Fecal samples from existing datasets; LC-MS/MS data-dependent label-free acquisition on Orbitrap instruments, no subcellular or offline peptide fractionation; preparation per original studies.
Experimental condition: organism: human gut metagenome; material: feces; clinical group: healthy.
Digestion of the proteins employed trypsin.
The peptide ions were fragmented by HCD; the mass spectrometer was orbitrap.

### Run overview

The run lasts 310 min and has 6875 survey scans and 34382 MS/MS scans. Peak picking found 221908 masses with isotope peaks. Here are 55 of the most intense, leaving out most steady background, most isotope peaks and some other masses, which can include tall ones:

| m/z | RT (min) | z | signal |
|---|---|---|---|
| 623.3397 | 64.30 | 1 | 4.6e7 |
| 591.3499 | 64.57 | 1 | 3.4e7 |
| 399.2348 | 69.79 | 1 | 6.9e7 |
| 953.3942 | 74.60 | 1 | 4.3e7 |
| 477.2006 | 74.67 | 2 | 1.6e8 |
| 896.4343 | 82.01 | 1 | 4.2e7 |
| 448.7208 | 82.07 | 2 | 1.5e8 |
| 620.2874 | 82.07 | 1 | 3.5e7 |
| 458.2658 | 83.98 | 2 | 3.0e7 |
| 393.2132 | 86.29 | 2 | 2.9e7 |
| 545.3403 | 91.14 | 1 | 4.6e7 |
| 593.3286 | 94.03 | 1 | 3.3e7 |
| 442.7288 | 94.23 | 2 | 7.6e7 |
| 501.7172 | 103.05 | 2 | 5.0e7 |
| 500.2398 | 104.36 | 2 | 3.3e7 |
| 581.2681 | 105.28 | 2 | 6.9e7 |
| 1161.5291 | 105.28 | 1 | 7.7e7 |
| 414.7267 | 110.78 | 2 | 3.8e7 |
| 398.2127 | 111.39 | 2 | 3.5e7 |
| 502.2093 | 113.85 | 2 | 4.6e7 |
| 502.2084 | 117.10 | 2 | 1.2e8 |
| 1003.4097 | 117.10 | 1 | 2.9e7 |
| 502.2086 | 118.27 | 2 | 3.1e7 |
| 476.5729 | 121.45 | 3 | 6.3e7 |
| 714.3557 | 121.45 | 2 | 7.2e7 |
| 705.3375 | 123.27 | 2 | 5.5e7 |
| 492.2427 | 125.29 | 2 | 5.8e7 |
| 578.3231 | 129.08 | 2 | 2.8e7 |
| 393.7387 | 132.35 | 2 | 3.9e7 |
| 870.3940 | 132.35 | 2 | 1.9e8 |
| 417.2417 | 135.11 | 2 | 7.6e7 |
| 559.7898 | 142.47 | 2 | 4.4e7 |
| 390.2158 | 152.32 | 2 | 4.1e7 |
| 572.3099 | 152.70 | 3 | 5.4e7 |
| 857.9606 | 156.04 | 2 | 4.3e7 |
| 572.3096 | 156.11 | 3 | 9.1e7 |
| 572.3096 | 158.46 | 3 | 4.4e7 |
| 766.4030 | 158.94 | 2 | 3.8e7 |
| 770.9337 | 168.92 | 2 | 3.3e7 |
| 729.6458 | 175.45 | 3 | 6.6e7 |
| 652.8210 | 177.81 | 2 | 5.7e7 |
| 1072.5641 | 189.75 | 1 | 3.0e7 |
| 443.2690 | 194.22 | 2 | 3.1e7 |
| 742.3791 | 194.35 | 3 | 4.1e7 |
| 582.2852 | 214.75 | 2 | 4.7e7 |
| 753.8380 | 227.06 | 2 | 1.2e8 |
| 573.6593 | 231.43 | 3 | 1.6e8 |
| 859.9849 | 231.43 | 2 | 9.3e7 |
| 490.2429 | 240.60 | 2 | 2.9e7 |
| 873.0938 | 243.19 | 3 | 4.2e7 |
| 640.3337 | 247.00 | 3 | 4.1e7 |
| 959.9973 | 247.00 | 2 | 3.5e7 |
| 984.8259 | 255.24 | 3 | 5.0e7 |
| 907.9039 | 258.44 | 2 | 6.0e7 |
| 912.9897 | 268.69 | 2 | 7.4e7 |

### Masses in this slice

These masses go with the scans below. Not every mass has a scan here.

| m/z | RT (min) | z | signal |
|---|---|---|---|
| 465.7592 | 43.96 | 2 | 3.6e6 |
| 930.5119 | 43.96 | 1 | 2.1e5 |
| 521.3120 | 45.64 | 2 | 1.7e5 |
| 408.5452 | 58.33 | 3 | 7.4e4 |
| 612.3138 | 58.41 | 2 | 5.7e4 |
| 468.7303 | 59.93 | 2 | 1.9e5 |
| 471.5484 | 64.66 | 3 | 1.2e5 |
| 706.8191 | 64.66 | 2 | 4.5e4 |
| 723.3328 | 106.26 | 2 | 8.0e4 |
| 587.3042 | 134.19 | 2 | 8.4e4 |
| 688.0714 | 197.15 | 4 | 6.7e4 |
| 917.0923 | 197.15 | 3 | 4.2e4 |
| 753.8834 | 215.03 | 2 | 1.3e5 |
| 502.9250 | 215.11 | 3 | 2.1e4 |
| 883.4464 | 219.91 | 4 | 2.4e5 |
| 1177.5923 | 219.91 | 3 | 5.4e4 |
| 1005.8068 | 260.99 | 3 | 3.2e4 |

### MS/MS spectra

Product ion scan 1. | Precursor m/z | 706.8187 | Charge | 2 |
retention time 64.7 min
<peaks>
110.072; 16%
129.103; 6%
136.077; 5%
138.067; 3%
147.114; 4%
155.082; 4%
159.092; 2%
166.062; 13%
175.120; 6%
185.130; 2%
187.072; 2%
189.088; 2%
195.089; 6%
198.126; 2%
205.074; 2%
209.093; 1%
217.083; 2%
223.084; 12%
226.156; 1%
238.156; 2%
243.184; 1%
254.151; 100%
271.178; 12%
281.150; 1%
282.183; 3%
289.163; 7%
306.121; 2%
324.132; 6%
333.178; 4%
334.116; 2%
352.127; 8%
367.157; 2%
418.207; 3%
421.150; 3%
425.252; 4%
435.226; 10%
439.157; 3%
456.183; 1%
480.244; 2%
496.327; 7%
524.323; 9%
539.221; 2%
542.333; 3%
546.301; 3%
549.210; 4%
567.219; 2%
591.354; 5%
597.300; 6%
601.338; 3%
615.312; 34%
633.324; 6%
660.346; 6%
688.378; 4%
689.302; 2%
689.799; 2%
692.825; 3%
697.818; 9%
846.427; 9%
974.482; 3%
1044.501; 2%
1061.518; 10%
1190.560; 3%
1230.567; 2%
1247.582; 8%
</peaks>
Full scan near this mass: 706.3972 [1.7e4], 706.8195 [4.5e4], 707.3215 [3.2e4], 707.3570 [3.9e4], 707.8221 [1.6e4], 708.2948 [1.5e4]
Top candidate: (fo)-HGESQWNKENR (highly likely)
Fragment matches: 110.07 -> imm(H), 138.07 -> a1, 159.09 -> imm(W), 166.06 -> b1, 175.12 -> y1, 195.09 -> a2, 205.07 -> b2-H2O, 223.08 -> b2, 289.16 -> y2, 324.13 -> a3, 334.12 -> b3-H2O, 352.13 -> b3, 418.21 -> y3, 421.15 -> b4-H2O, 439.16 -> b4, 539.22 -> a5, 546.30 -> y4, 549.21 -> b5-H2O, 567.22 -> b5, 660.35 -> y5, 697.82 -> p-H2O 2+, 846.43 -> y6, 974.48 -> y7, 1044.50 -> y8-NH3, 1061.52 -> y8, 1190.56 -> y9, 1230.57 -> y10-NH3, 1247.58 -> y10

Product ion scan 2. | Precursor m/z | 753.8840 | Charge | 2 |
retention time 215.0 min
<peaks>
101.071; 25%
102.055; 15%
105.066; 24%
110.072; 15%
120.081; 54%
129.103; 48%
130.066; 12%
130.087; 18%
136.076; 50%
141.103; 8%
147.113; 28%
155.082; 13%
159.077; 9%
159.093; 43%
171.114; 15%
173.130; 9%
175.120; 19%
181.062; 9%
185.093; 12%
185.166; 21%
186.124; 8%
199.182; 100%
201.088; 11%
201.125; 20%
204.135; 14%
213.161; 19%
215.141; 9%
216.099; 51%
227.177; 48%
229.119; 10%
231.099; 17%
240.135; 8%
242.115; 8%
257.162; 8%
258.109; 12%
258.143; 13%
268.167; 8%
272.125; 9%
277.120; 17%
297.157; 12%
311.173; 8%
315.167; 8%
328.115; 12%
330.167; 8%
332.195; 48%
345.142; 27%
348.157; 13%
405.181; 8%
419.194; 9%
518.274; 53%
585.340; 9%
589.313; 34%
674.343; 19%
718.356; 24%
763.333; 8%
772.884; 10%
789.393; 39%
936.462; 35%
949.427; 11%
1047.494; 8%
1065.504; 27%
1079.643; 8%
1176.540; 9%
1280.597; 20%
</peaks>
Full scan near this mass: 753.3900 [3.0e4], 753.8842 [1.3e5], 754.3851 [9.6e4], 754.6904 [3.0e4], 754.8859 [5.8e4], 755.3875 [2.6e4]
Top candidate: LLSQEFAEAWGQK (almost certain)
Fragment matches: 101.07 -> imm(Q), 102.06 -> imm(E), 120.08 -> imm(F), 129.10 -> y1-H2O, 130.09 -> y1-NH3, 147.11 -> y1, 159.09 -> imm(W), 173.13 -> int(LS-CO), 199.18 -> a2, 201.09 -> int(AE), 201.13 -> int(LS), 216.10 -> int(SQ), 227.18 -> b2, 257.16 -> y2-H2O, 258.11 -> int(QE), 258.14 -> y2-NH3, 272.13 -> int(AEA), 277.12 -> int(EF), 315.17 -> y3-NH3, 332.20 -> y3, 345.14 -> int(SQE), 348.16 -> int(EFA), 405.18 -> int(QEF), 419.19 -> int(FAEA), 518.27 -> y4, 589.31 -> y5, 718.36 -> y6, 789.39 -> y7, 936.46 -> y8, 1047.49 -> y9-H2O, 1065.50 -> y9, 1176.54 -> y10-NH3, 1280.60 -> y11

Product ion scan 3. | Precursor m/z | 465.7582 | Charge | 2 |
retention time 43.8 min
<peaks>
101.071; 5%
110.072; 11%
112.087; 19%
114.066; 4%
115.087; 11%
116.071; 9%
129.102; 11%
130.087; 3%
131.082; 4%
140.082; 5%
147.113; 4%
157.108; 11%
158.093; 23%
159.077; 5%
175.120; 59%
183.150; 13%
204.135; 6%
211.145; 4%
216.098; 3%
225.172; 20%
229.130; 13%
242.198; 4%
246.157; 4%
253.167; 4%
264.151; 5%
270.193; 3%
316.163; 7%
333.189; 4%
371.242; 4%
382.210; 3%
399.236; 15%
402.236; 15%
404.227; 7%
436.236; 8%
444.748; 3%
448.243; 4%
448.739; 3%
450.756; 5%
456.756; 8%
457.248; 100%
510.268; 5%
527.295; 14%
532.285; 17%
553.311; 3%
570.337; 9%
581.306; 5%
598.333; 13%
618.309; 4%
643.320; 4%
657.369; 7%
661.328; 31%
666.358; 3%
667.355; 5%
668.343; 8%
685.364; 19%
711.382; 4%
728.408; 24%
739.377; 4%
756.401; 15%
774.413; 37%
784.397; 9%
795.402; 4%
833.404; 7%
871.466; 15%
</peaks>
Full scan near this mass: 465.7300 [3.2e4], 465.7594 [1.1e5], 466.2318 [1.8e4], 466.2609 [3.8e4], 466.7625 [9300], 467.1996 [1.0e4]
Top candidate: RIEQASAR (almost certain)
Fragment matches: 101.07 -> imm(Q), 112.09 -> imm(R-NH3), 131.08 -> int(AS-CO), 157.11 -> y1-H2O, 158.09 -> y1-NH3, 159.08 -> int(AS), 175.12 -> y1, 229.13 -> y2-NH3, 242.20 -> a2, 246.16 -> y2, 253.17 -> b2-NH3, 264.15 -> b4 2+, 270.19 -> b2, 316.16 -> y3-NH3, 333.19 -> y3, 371.24 -> a3, 382.21 -> b3-NH3, 399.24 -> b3, 404.23 -> y4, 456.76 -> p-H2O 2+, 457.25 -> p-NH3 2+, 510.27 -> b4-NH3, 527.30 -> b4, 532.29 -> y5, 570.34 -> a5, 581.31 -> b5-NH3, 598.33 -> b5, 643.32 -> y6-H2O, 657.37 -> a6, 661.33 -> y6, 667.36 -> b6-H2O, 668.34 -> b6-NH3, 685.36 -> b6, 728.41 -> a7, 739.38 -> b7-NH3, 756.40 -> b7, 774.41 -> y7

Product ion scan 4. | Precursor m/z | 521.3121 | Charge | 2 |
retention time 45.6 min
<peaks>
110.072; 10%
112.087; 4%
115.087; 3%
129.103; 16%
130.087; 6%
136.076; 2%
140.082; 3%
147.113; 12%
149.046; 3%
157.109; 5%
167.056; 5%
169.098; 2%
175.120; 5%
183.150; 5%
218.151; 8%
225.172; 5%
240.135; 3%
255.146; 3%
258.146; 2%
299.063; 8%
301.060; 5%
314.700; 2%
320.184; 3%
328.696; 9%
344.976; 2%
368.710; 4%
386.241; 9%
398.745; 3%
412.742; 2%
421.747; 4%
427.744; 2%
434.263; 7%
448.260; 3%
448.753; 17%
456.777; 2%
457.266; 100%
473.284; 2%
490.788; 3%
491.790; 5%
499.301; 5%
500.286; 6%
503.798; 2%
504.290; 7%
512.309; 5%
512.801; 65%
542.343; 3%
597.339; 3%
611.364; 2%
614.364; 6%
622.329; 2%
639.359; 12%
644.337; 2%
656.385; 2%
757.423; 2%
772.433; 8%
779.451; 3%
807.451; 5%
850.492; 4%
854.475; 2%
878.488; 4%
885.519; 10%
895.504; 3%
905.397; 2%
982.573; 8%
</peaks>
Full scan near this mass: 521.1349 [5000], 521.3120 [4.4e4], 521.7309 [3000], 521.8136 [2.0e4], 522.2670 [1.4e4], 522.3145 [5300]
Top candidate: RLTERPAAK (almost certain)
Fragment matches: 112.09 -> imm(R-NH3), 129.10 -> y1-H2O, 130.09 -> y1-NH3, 147.11 -> y1, 218.15 -> y2, 240.14 -> int(PAA), 320.18 -> b5-NH3 2+, 328.70 -> b5 2+, 368.71 -> b6-NH3 2+, 386.24 -> y4, 412.74 -> b7 2+, 448.26 -> b8 2+, 500.29 -> b4, 512.31 -> p-H2O 2+, 512.80 -> p-NH3 2+, 542.34 -> y5, 639.36 -> b5-NH3, 656.39 -> b5, 772.43 -> y7, 807.45 -> b7-NH3, 878.49 -> b8-NH3, 885.52 -> y8

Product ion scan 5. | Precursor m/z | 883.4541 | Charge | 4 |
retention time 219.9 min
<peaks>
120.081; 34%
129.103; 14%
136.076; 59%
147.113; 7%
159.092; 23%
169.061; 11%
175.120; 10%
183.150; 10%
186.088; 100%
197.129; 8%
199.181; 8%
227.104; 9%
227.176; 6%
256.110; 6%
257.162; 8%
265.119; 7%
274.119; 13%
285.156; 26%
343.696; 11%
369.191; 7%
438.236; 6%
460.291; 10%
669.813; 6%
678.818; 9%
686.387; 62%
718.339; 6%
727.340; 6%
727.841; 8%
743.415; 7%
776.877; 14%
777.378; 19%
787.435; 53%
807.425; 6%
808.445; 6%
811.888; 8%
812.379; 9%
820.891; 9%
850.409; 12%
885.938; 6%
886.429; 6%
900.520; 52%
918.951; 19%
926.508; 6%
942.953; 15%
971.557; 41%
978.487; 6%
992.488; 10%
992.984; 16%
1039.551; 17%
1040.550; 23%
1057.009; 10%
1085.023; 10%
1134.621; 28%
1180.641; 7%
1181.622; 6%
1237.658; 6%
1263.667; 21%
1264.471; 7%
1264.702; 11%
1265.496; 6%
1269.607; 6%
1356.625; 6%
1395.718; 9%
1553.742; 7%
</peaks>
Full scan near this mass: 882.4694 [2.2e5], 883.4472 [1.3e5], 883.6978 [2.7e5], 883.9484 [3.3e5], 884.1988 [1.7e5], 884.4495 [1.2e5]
Top candidate: ANVPGGASFKDHDTGVSPVFAGGVEYAITPEIATR (highly likely)
Fragment matches: 120.08 -> imm(F), 136.08 -> imm(Y), 169.06 -> b2-NH3, 175.12 -> y1, 186.09 -> b2, 197.13 -> int(VP), 227.10 -> int(PE), 257.16 -> a3, 285.16 -> b3, 343.70 -> y6 2+, 460.29 -> y4, 686.39 -> y6, 727.84 -> b15 2+, 777.38 -> b16 2+, 787.44 -> y7, 811.89 -> b17-H2O 2+, 812.38 -> b17-NH3 2+, 820.89 -> b17 2+, 900.52 -> y8, 918.95 -> b19 2+, 971.56 -> y9, 992.49 -> b20 2+, 992.98 -> b20 2+ M+1, 1085.02 -> b23 2+, 1134.62 -> y10, 1263.67 -> y11, 1553.74 -> b16

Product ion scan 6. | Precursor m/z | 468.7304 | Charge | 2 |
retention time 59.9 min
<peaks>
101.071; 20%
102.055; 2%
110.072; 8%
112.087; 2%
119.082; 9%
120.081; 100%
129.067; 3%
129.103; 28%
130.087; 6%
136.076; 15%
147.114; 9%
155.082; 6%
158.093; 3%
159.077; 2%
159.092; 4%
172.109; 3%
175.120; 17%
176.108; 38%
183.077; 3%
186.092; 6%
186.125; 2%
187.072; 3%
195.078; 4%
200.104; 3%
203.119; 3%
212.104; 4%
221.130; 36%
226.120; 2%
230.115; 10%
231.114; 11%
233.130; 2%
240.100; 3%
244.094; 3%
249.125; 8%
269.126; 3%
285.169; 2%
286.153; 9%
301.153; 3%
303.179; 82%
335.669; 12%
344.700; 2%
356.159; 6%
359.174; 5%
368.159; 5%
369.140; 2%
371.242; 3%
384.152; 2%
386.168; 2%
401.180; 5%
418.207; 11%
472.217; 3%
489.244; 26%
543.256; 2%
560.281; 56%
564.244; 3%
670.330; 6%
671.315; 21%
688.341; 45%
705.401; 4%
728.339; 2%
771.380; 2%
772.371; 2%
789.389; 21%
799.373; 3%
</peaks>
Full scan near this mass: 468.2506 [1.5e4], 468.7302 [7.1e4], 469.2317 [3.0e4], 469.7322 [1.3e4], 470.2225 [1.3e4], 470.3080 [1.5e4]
Top candidate: FTQAADQR (almost certain)
Fragment matches: 101.07 -> imm(Q), 112.09 -> imm(R-NH3), 120.08 -> imm(F), 158.09 -> y1-NH3, 159.08 -> int(AD-CO), 172.11 -> int(QA-CO), 175.12 -> y1, 187.07 -> int(AD), 200.10 -> int(QA), 212.10 -> int(TQ-H2O), 221.13 -> a2, 230.12 -> int(TQ), 231.11 -> b2-H2O, 244.09 -> int(DQ), 249.13 -> b2, 285.17 -> y2-H2O, 286.15 -> y2-NH3, 301.15 -> int(TQA), 303.18 -> y2, 335.67 -> y6-H2O 2+, 359.17 -> b3-H2O, 386.17 -> int(QAAD), 401.18 -> y3-NH3, 418.21 -> y3, 472.22 -> y4-NH3, 489.24 -> y4, 543.26 -> y5-NH3, 560.28 -> y5, 670.33 -> y6-H2O, 671.32 -> y6-NH3, 688.34 -> y6, 771.38 -> y7-H2O, 789.39 -> y7

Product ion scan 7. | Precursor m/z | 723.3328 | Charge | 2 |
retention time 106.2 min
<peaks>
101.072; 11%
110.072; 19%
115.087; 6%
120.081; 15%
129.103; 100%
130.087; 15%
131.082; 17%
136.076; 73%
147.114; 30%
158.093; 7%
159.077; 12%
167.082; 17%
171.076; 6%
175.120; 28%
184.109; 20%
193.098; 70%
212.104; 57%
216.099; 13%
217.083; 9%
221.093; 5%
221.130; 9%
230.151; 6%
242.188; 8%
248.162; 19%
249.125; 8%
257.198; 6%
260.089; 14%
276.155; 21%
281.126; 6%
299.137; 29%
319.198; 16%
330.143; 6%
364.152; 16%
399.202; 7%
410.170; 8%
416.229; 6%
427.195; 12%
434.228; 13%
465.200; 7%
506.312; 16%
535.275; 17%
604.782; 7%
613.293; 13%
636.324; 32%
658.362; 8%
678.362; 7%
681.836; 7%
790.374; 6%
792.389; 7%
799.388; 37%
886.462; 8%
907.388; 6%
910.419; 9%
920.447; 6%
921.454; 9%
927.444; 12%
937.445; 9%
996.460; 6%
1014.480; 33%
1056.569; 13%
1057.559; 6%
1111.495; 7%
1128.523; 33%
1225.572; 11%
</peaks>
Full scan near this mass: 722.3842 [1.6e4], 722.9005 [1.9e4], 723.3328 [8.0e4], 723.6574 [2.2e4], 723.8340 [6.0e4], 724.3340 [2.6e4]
Top candidate: GYPNSQYTTDATK (almost certain)
Fragment matches: 101.07 -> imm(Q), 129.10 -> y1-H2O, 130.09 -> y1-NH3, 136.08 -> imm(Y), 147.11 -> y1, 184.11 -> int(PN-CO), 193.10 -> a2, 212.10 -> int(PN), 216.10 -> int(SQ), 217.08 -> int(TD), 221.09 -> b2, 230.15 -> y2-H2O, 248.16 -> y2, 281.13 -> int(PNS-H2O), 299.14 -> int(PNS), 319.20 -> y3, 330.14 -> int(NSQ), 427.20 -> int(PNSQ), 434.23 -> y4, 535.28 -> y5, 604.78 -> y11-NH3 2+, 613.29 -> y11 2+, 636.32 -> y6, 799.39 -> y7, 910.42 -> y8-NH3, 927.44 -> y8, 996.46 -> y9-H2O, 1014.48 -> y9, 1111.50 -> y10-NH3, 1128.52 -> y10, 1225.57 -> y11

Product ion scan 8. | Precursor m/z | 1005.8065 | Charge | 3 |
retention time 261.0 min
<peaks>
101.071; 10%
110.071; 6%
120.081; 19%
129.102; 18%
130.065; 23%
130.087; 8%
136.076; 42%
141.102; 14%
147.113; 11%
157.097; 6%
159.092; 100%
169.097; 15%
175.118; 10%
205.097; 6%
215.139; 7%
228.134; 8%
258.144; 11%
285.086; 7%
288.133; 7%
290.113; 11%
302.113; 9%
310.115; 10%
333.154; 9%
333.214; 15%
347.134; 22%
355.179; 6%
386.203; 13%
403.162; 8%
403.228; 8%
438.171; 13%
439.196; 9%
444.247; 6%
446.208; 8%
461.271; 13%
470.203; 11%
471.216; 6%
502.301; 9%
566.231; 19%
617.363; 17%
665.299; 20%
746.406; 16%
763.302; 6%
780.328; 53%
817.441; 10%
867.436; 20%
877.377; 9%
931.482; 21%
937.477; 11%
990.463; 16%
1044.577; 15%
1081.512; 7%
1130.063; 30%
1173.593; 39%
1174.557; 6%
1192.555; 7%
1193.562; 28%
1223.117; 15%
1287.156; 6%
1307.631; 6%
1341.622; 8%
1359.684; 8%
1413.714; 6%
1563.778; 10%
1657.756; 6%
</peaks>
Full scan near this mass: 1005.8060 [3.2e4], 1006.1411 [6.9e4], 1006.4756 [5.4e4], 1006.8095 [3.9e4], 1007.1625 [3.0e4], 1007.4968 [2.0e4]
Top candidate: DGHQQVDPITTWDYWEINAEGVQSVK (almost certain)
Fragment matches: 101.07 -> imm(Q), 110.07 -> imm(H), 129.10 -> y1-H2O, 130.09 -> y1-NH3, 136.08 -> imm(Y), 147.11 -> y1, 157.10 -> int(GV), 159.09 -> imm(W), 215.14 -> int(IT), 228.13 -> int(QV), 288.13 -> int(TW), 302.11 -> int(WD), 310.12 -> b3, 333.15 -> b6 2+, 333.21 -> y3, 403.16 -> int(TWD), 438.17 -> b4, 439.20 -> b8 2+, 444.25 -> y4-NH3, 461.27 -> y4, 471.22 -> int(QQVD), 566.23 -> b5, 617.36 -> y6, 665.30 -> b6, 746.41 -> y7, 763.30 -> b7-NH3, 780.33 -> b7, 817.44 -> y8, 877.38 -> b8, 931.48 -> y9, 990.46 -> b9, 1044.58 -> y10, 1173.59 -> y11, 1174.56 -> b11-H2O, 1192.56 -> b11, 1359.68 -> y12

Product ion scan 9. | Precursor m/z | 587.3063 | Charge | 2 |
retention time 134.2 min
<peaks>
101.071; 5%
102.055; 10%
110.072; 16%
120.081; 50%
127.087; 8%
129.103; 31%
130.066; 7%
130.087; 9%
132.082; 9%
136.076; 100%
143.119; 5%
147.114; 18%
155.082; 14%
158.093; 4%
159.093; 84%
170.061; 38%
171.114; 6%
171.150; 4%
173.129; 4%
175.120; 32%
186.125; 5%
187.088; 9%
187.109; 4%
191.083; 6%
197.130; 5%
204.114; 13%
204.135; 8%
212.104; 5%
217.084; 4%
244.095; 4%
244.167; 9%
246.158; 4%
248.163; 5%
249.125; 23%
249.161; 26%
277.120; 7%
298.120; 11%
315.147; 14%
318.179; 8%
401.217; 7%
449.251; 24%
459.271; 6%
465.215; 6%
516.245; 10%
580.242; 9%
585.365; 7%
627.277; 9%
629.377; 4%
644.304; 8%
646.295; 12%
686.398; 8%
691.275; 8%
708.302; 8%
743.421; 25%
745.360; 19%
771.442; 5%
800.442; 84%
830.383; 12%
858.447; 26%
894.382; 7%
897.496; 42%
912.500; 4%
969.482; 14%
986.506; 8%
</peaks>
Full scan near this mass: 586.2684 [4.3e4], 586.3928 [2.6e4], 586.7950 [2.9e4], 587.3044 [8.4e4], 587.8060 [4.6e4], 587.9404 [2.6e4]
Top candidate: FEPGGGGINVAR (almost certain)
Fragment matches: 102.06 -> imm(E), 120.08 -> imm(F), 158.09 -> y1-NH3, 175.12 -> y1, 212.10 -> int(PGG), 246.16 -> y2, 249.13 -> a2, 277.12 -> b2, 449.25 -> y10 2+, 459.27 -> y4, 629.38 -> y6, 686.40 -> y7, 743.42 -> y8, 800.44 -> y9, 897.50 -> y10

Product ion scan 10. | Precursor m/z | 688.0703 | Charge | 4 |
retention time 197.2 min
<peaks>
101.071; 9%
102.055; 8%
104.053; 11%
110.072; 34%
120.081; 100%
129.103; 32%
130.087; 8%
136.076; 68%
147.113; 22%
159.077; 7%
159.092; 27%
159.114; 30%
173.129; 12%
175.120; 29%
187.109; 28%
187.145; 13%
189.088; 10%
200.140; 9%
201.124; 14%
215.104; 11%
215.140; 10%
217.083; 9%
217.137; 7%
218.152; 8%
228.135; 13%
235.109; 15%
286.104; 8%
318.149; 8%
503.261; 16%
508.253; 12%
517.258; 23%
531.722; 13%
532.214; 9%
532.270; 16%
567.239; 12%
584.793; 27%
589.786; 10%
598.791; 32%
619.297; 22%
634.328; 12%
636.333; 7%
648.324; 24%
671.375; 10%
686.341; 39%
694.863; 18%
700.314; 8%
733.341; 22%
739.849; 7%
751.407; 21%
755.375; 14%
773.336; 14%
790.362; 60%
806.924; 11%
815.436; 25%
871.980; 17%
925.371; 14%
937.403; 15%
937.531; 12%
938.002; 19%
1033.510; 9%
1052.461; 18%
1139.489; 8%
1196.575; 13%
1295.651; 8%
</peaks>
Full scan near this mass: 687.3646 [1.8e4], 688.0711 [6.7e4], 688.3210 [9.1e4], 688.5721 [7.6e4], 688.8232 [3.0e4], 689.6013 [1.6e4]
Top candidate: RADKEGAASFYVVDTSDFGNSGNWR (highly likely)
Fragment matches: 102.06 -> imm(E), 120.08 -> imm(F), 136.08 -> imm(Y), 159.08 -> int(AS), 159.09 -> imm(W), 175.12 -> y1, 187.11 -> int(VD-CO), 189.09 -> int(TS), 215.10 -> int(VD), 217.08 -> int(DT), 235.11 -> int(SF), 508.25 -> b10-H2O 2+, 517.26 -> b10 2+, 532.27 -> y4, 589.79 -> b11-H2O 2+, 598.79 -> b11 2+, 619.30 -> y5, 648.32 -> b12 2+, 733.34 -> y6, 755.38 -> b14 2+, 773.34 -> y7-NH3, 790.36 -> y7, 1033.51 -> b10, 1052.46 -> y9, 1139.49 -> y10, 1196.58 -> b11, 1295.65 -> b12

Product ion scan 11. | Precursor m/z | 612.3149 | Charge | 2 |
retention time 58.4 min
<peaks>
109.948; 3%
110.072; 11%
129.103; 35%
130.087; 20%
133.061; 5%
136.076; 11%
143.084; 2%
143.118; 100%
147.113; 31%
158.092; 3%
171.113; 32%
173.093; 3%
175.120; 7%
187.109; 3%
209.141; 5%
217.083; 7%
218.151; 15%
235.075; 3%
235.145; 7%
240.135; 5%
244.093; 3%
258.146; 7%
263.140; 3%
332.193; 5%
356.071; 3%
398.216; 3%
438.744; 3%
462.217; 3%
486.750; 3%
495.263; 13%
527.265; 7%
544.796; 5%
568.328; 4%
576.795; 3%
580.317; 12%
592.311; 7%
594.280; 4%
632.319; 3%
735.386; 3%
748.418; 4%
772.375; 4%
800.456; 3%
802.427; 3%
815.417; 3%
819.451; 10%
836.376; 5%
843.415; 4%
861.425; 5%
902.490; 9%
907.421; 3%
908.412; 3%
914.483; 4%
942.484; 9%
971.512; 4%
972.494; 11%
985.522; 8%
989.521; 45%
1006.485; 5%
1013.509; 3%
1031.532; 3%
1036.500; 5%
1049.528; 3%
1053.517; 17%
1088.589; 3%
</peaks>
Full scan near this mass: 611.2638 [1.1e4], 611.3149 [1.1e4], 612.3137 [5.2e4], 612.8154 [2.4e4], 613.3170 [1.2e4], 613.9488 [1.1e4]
Top candidate: AVSM(ox)ARPYNAK (almost certain)
Fragment matches: 129.10 -> y1-H2O, 130.09 -> y1-NH3, 136.08 -> imm(Y), 143.12 -> a2, 147.11 -> y1, 171.11 -> b2, 187.11 -> int(VS), 218.15 -> y2, 235.08 -> int(SM(ox)), 240.14 -> b3-H2O, 258.15 -> b3, 332.19 -> y3, 462.22 -> int(SM(ox)AR), 495.26 -> y4, 527.27 -> y9 2+, 544.80 -> y10-CH4SO 2+, 576.80 -> y10 2+, 580.32 -> p-CH4SO 2+, 592.31 -> y5, 632.32 -> b6, 748.42 -> y6, 802.43 -> y7-NH3, 819.45 -> y7, 902.49 -> y8-CH4SO, 942.48 -> b9-CH4SO, 989.52 -> y9-CH4SO, 1006.49 -> b9, 1036.50 -> y9-NH3, 1053.52 -> y9, 1088.59 -> y10-CH4SO

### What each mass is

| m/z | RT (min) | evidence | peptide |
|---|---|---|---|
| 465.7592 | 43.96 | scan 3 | RIEQASAR |
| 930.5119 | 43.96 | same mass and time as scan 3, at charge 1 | RIEQASAR |
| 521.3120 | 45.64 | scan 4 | RLTERPAAK |
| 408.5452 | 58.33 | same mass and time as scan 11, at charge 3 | AVSM(ox)ARPYNAK |
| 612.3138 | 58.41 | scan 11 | AVSM(ox)ARPYNAK |
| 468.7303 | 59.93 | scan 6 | FTQAADQR |
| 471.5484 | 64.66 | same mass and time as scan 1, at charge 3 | (fo)-HGESQWNKENR |
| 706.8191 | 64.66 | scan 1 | (fo)-HGESQWNKENR |
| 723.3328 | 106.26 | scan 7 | GYPNSQYTTDATK |
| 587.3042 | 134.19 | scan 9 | FEPGGGGINVAR |
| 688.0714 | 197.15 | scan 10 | RADKEGAASFYVVDTSDFGNSGNWR |
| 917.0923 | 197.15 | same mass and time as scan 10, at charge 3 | RADKEGAASFYVVDTSDFGNSGNWR |
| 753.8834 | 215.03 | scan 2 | LLSQEFAEAWGQK |
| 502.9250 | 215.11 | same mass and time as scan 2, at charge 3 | LLSQEFAEAWGQK |
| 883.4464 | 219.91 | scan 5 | ANVPGGASFKDHDTGVSPVFAGGVEYAITPEIATR |
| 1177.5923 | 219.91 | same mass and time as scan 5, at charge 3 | ANVPGGASFKDHDTGVSPVFAGGVEYAITPEIATR |
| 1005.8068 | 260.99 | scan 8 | DGHQQVDPITTWDYWEINAEGVQSVK |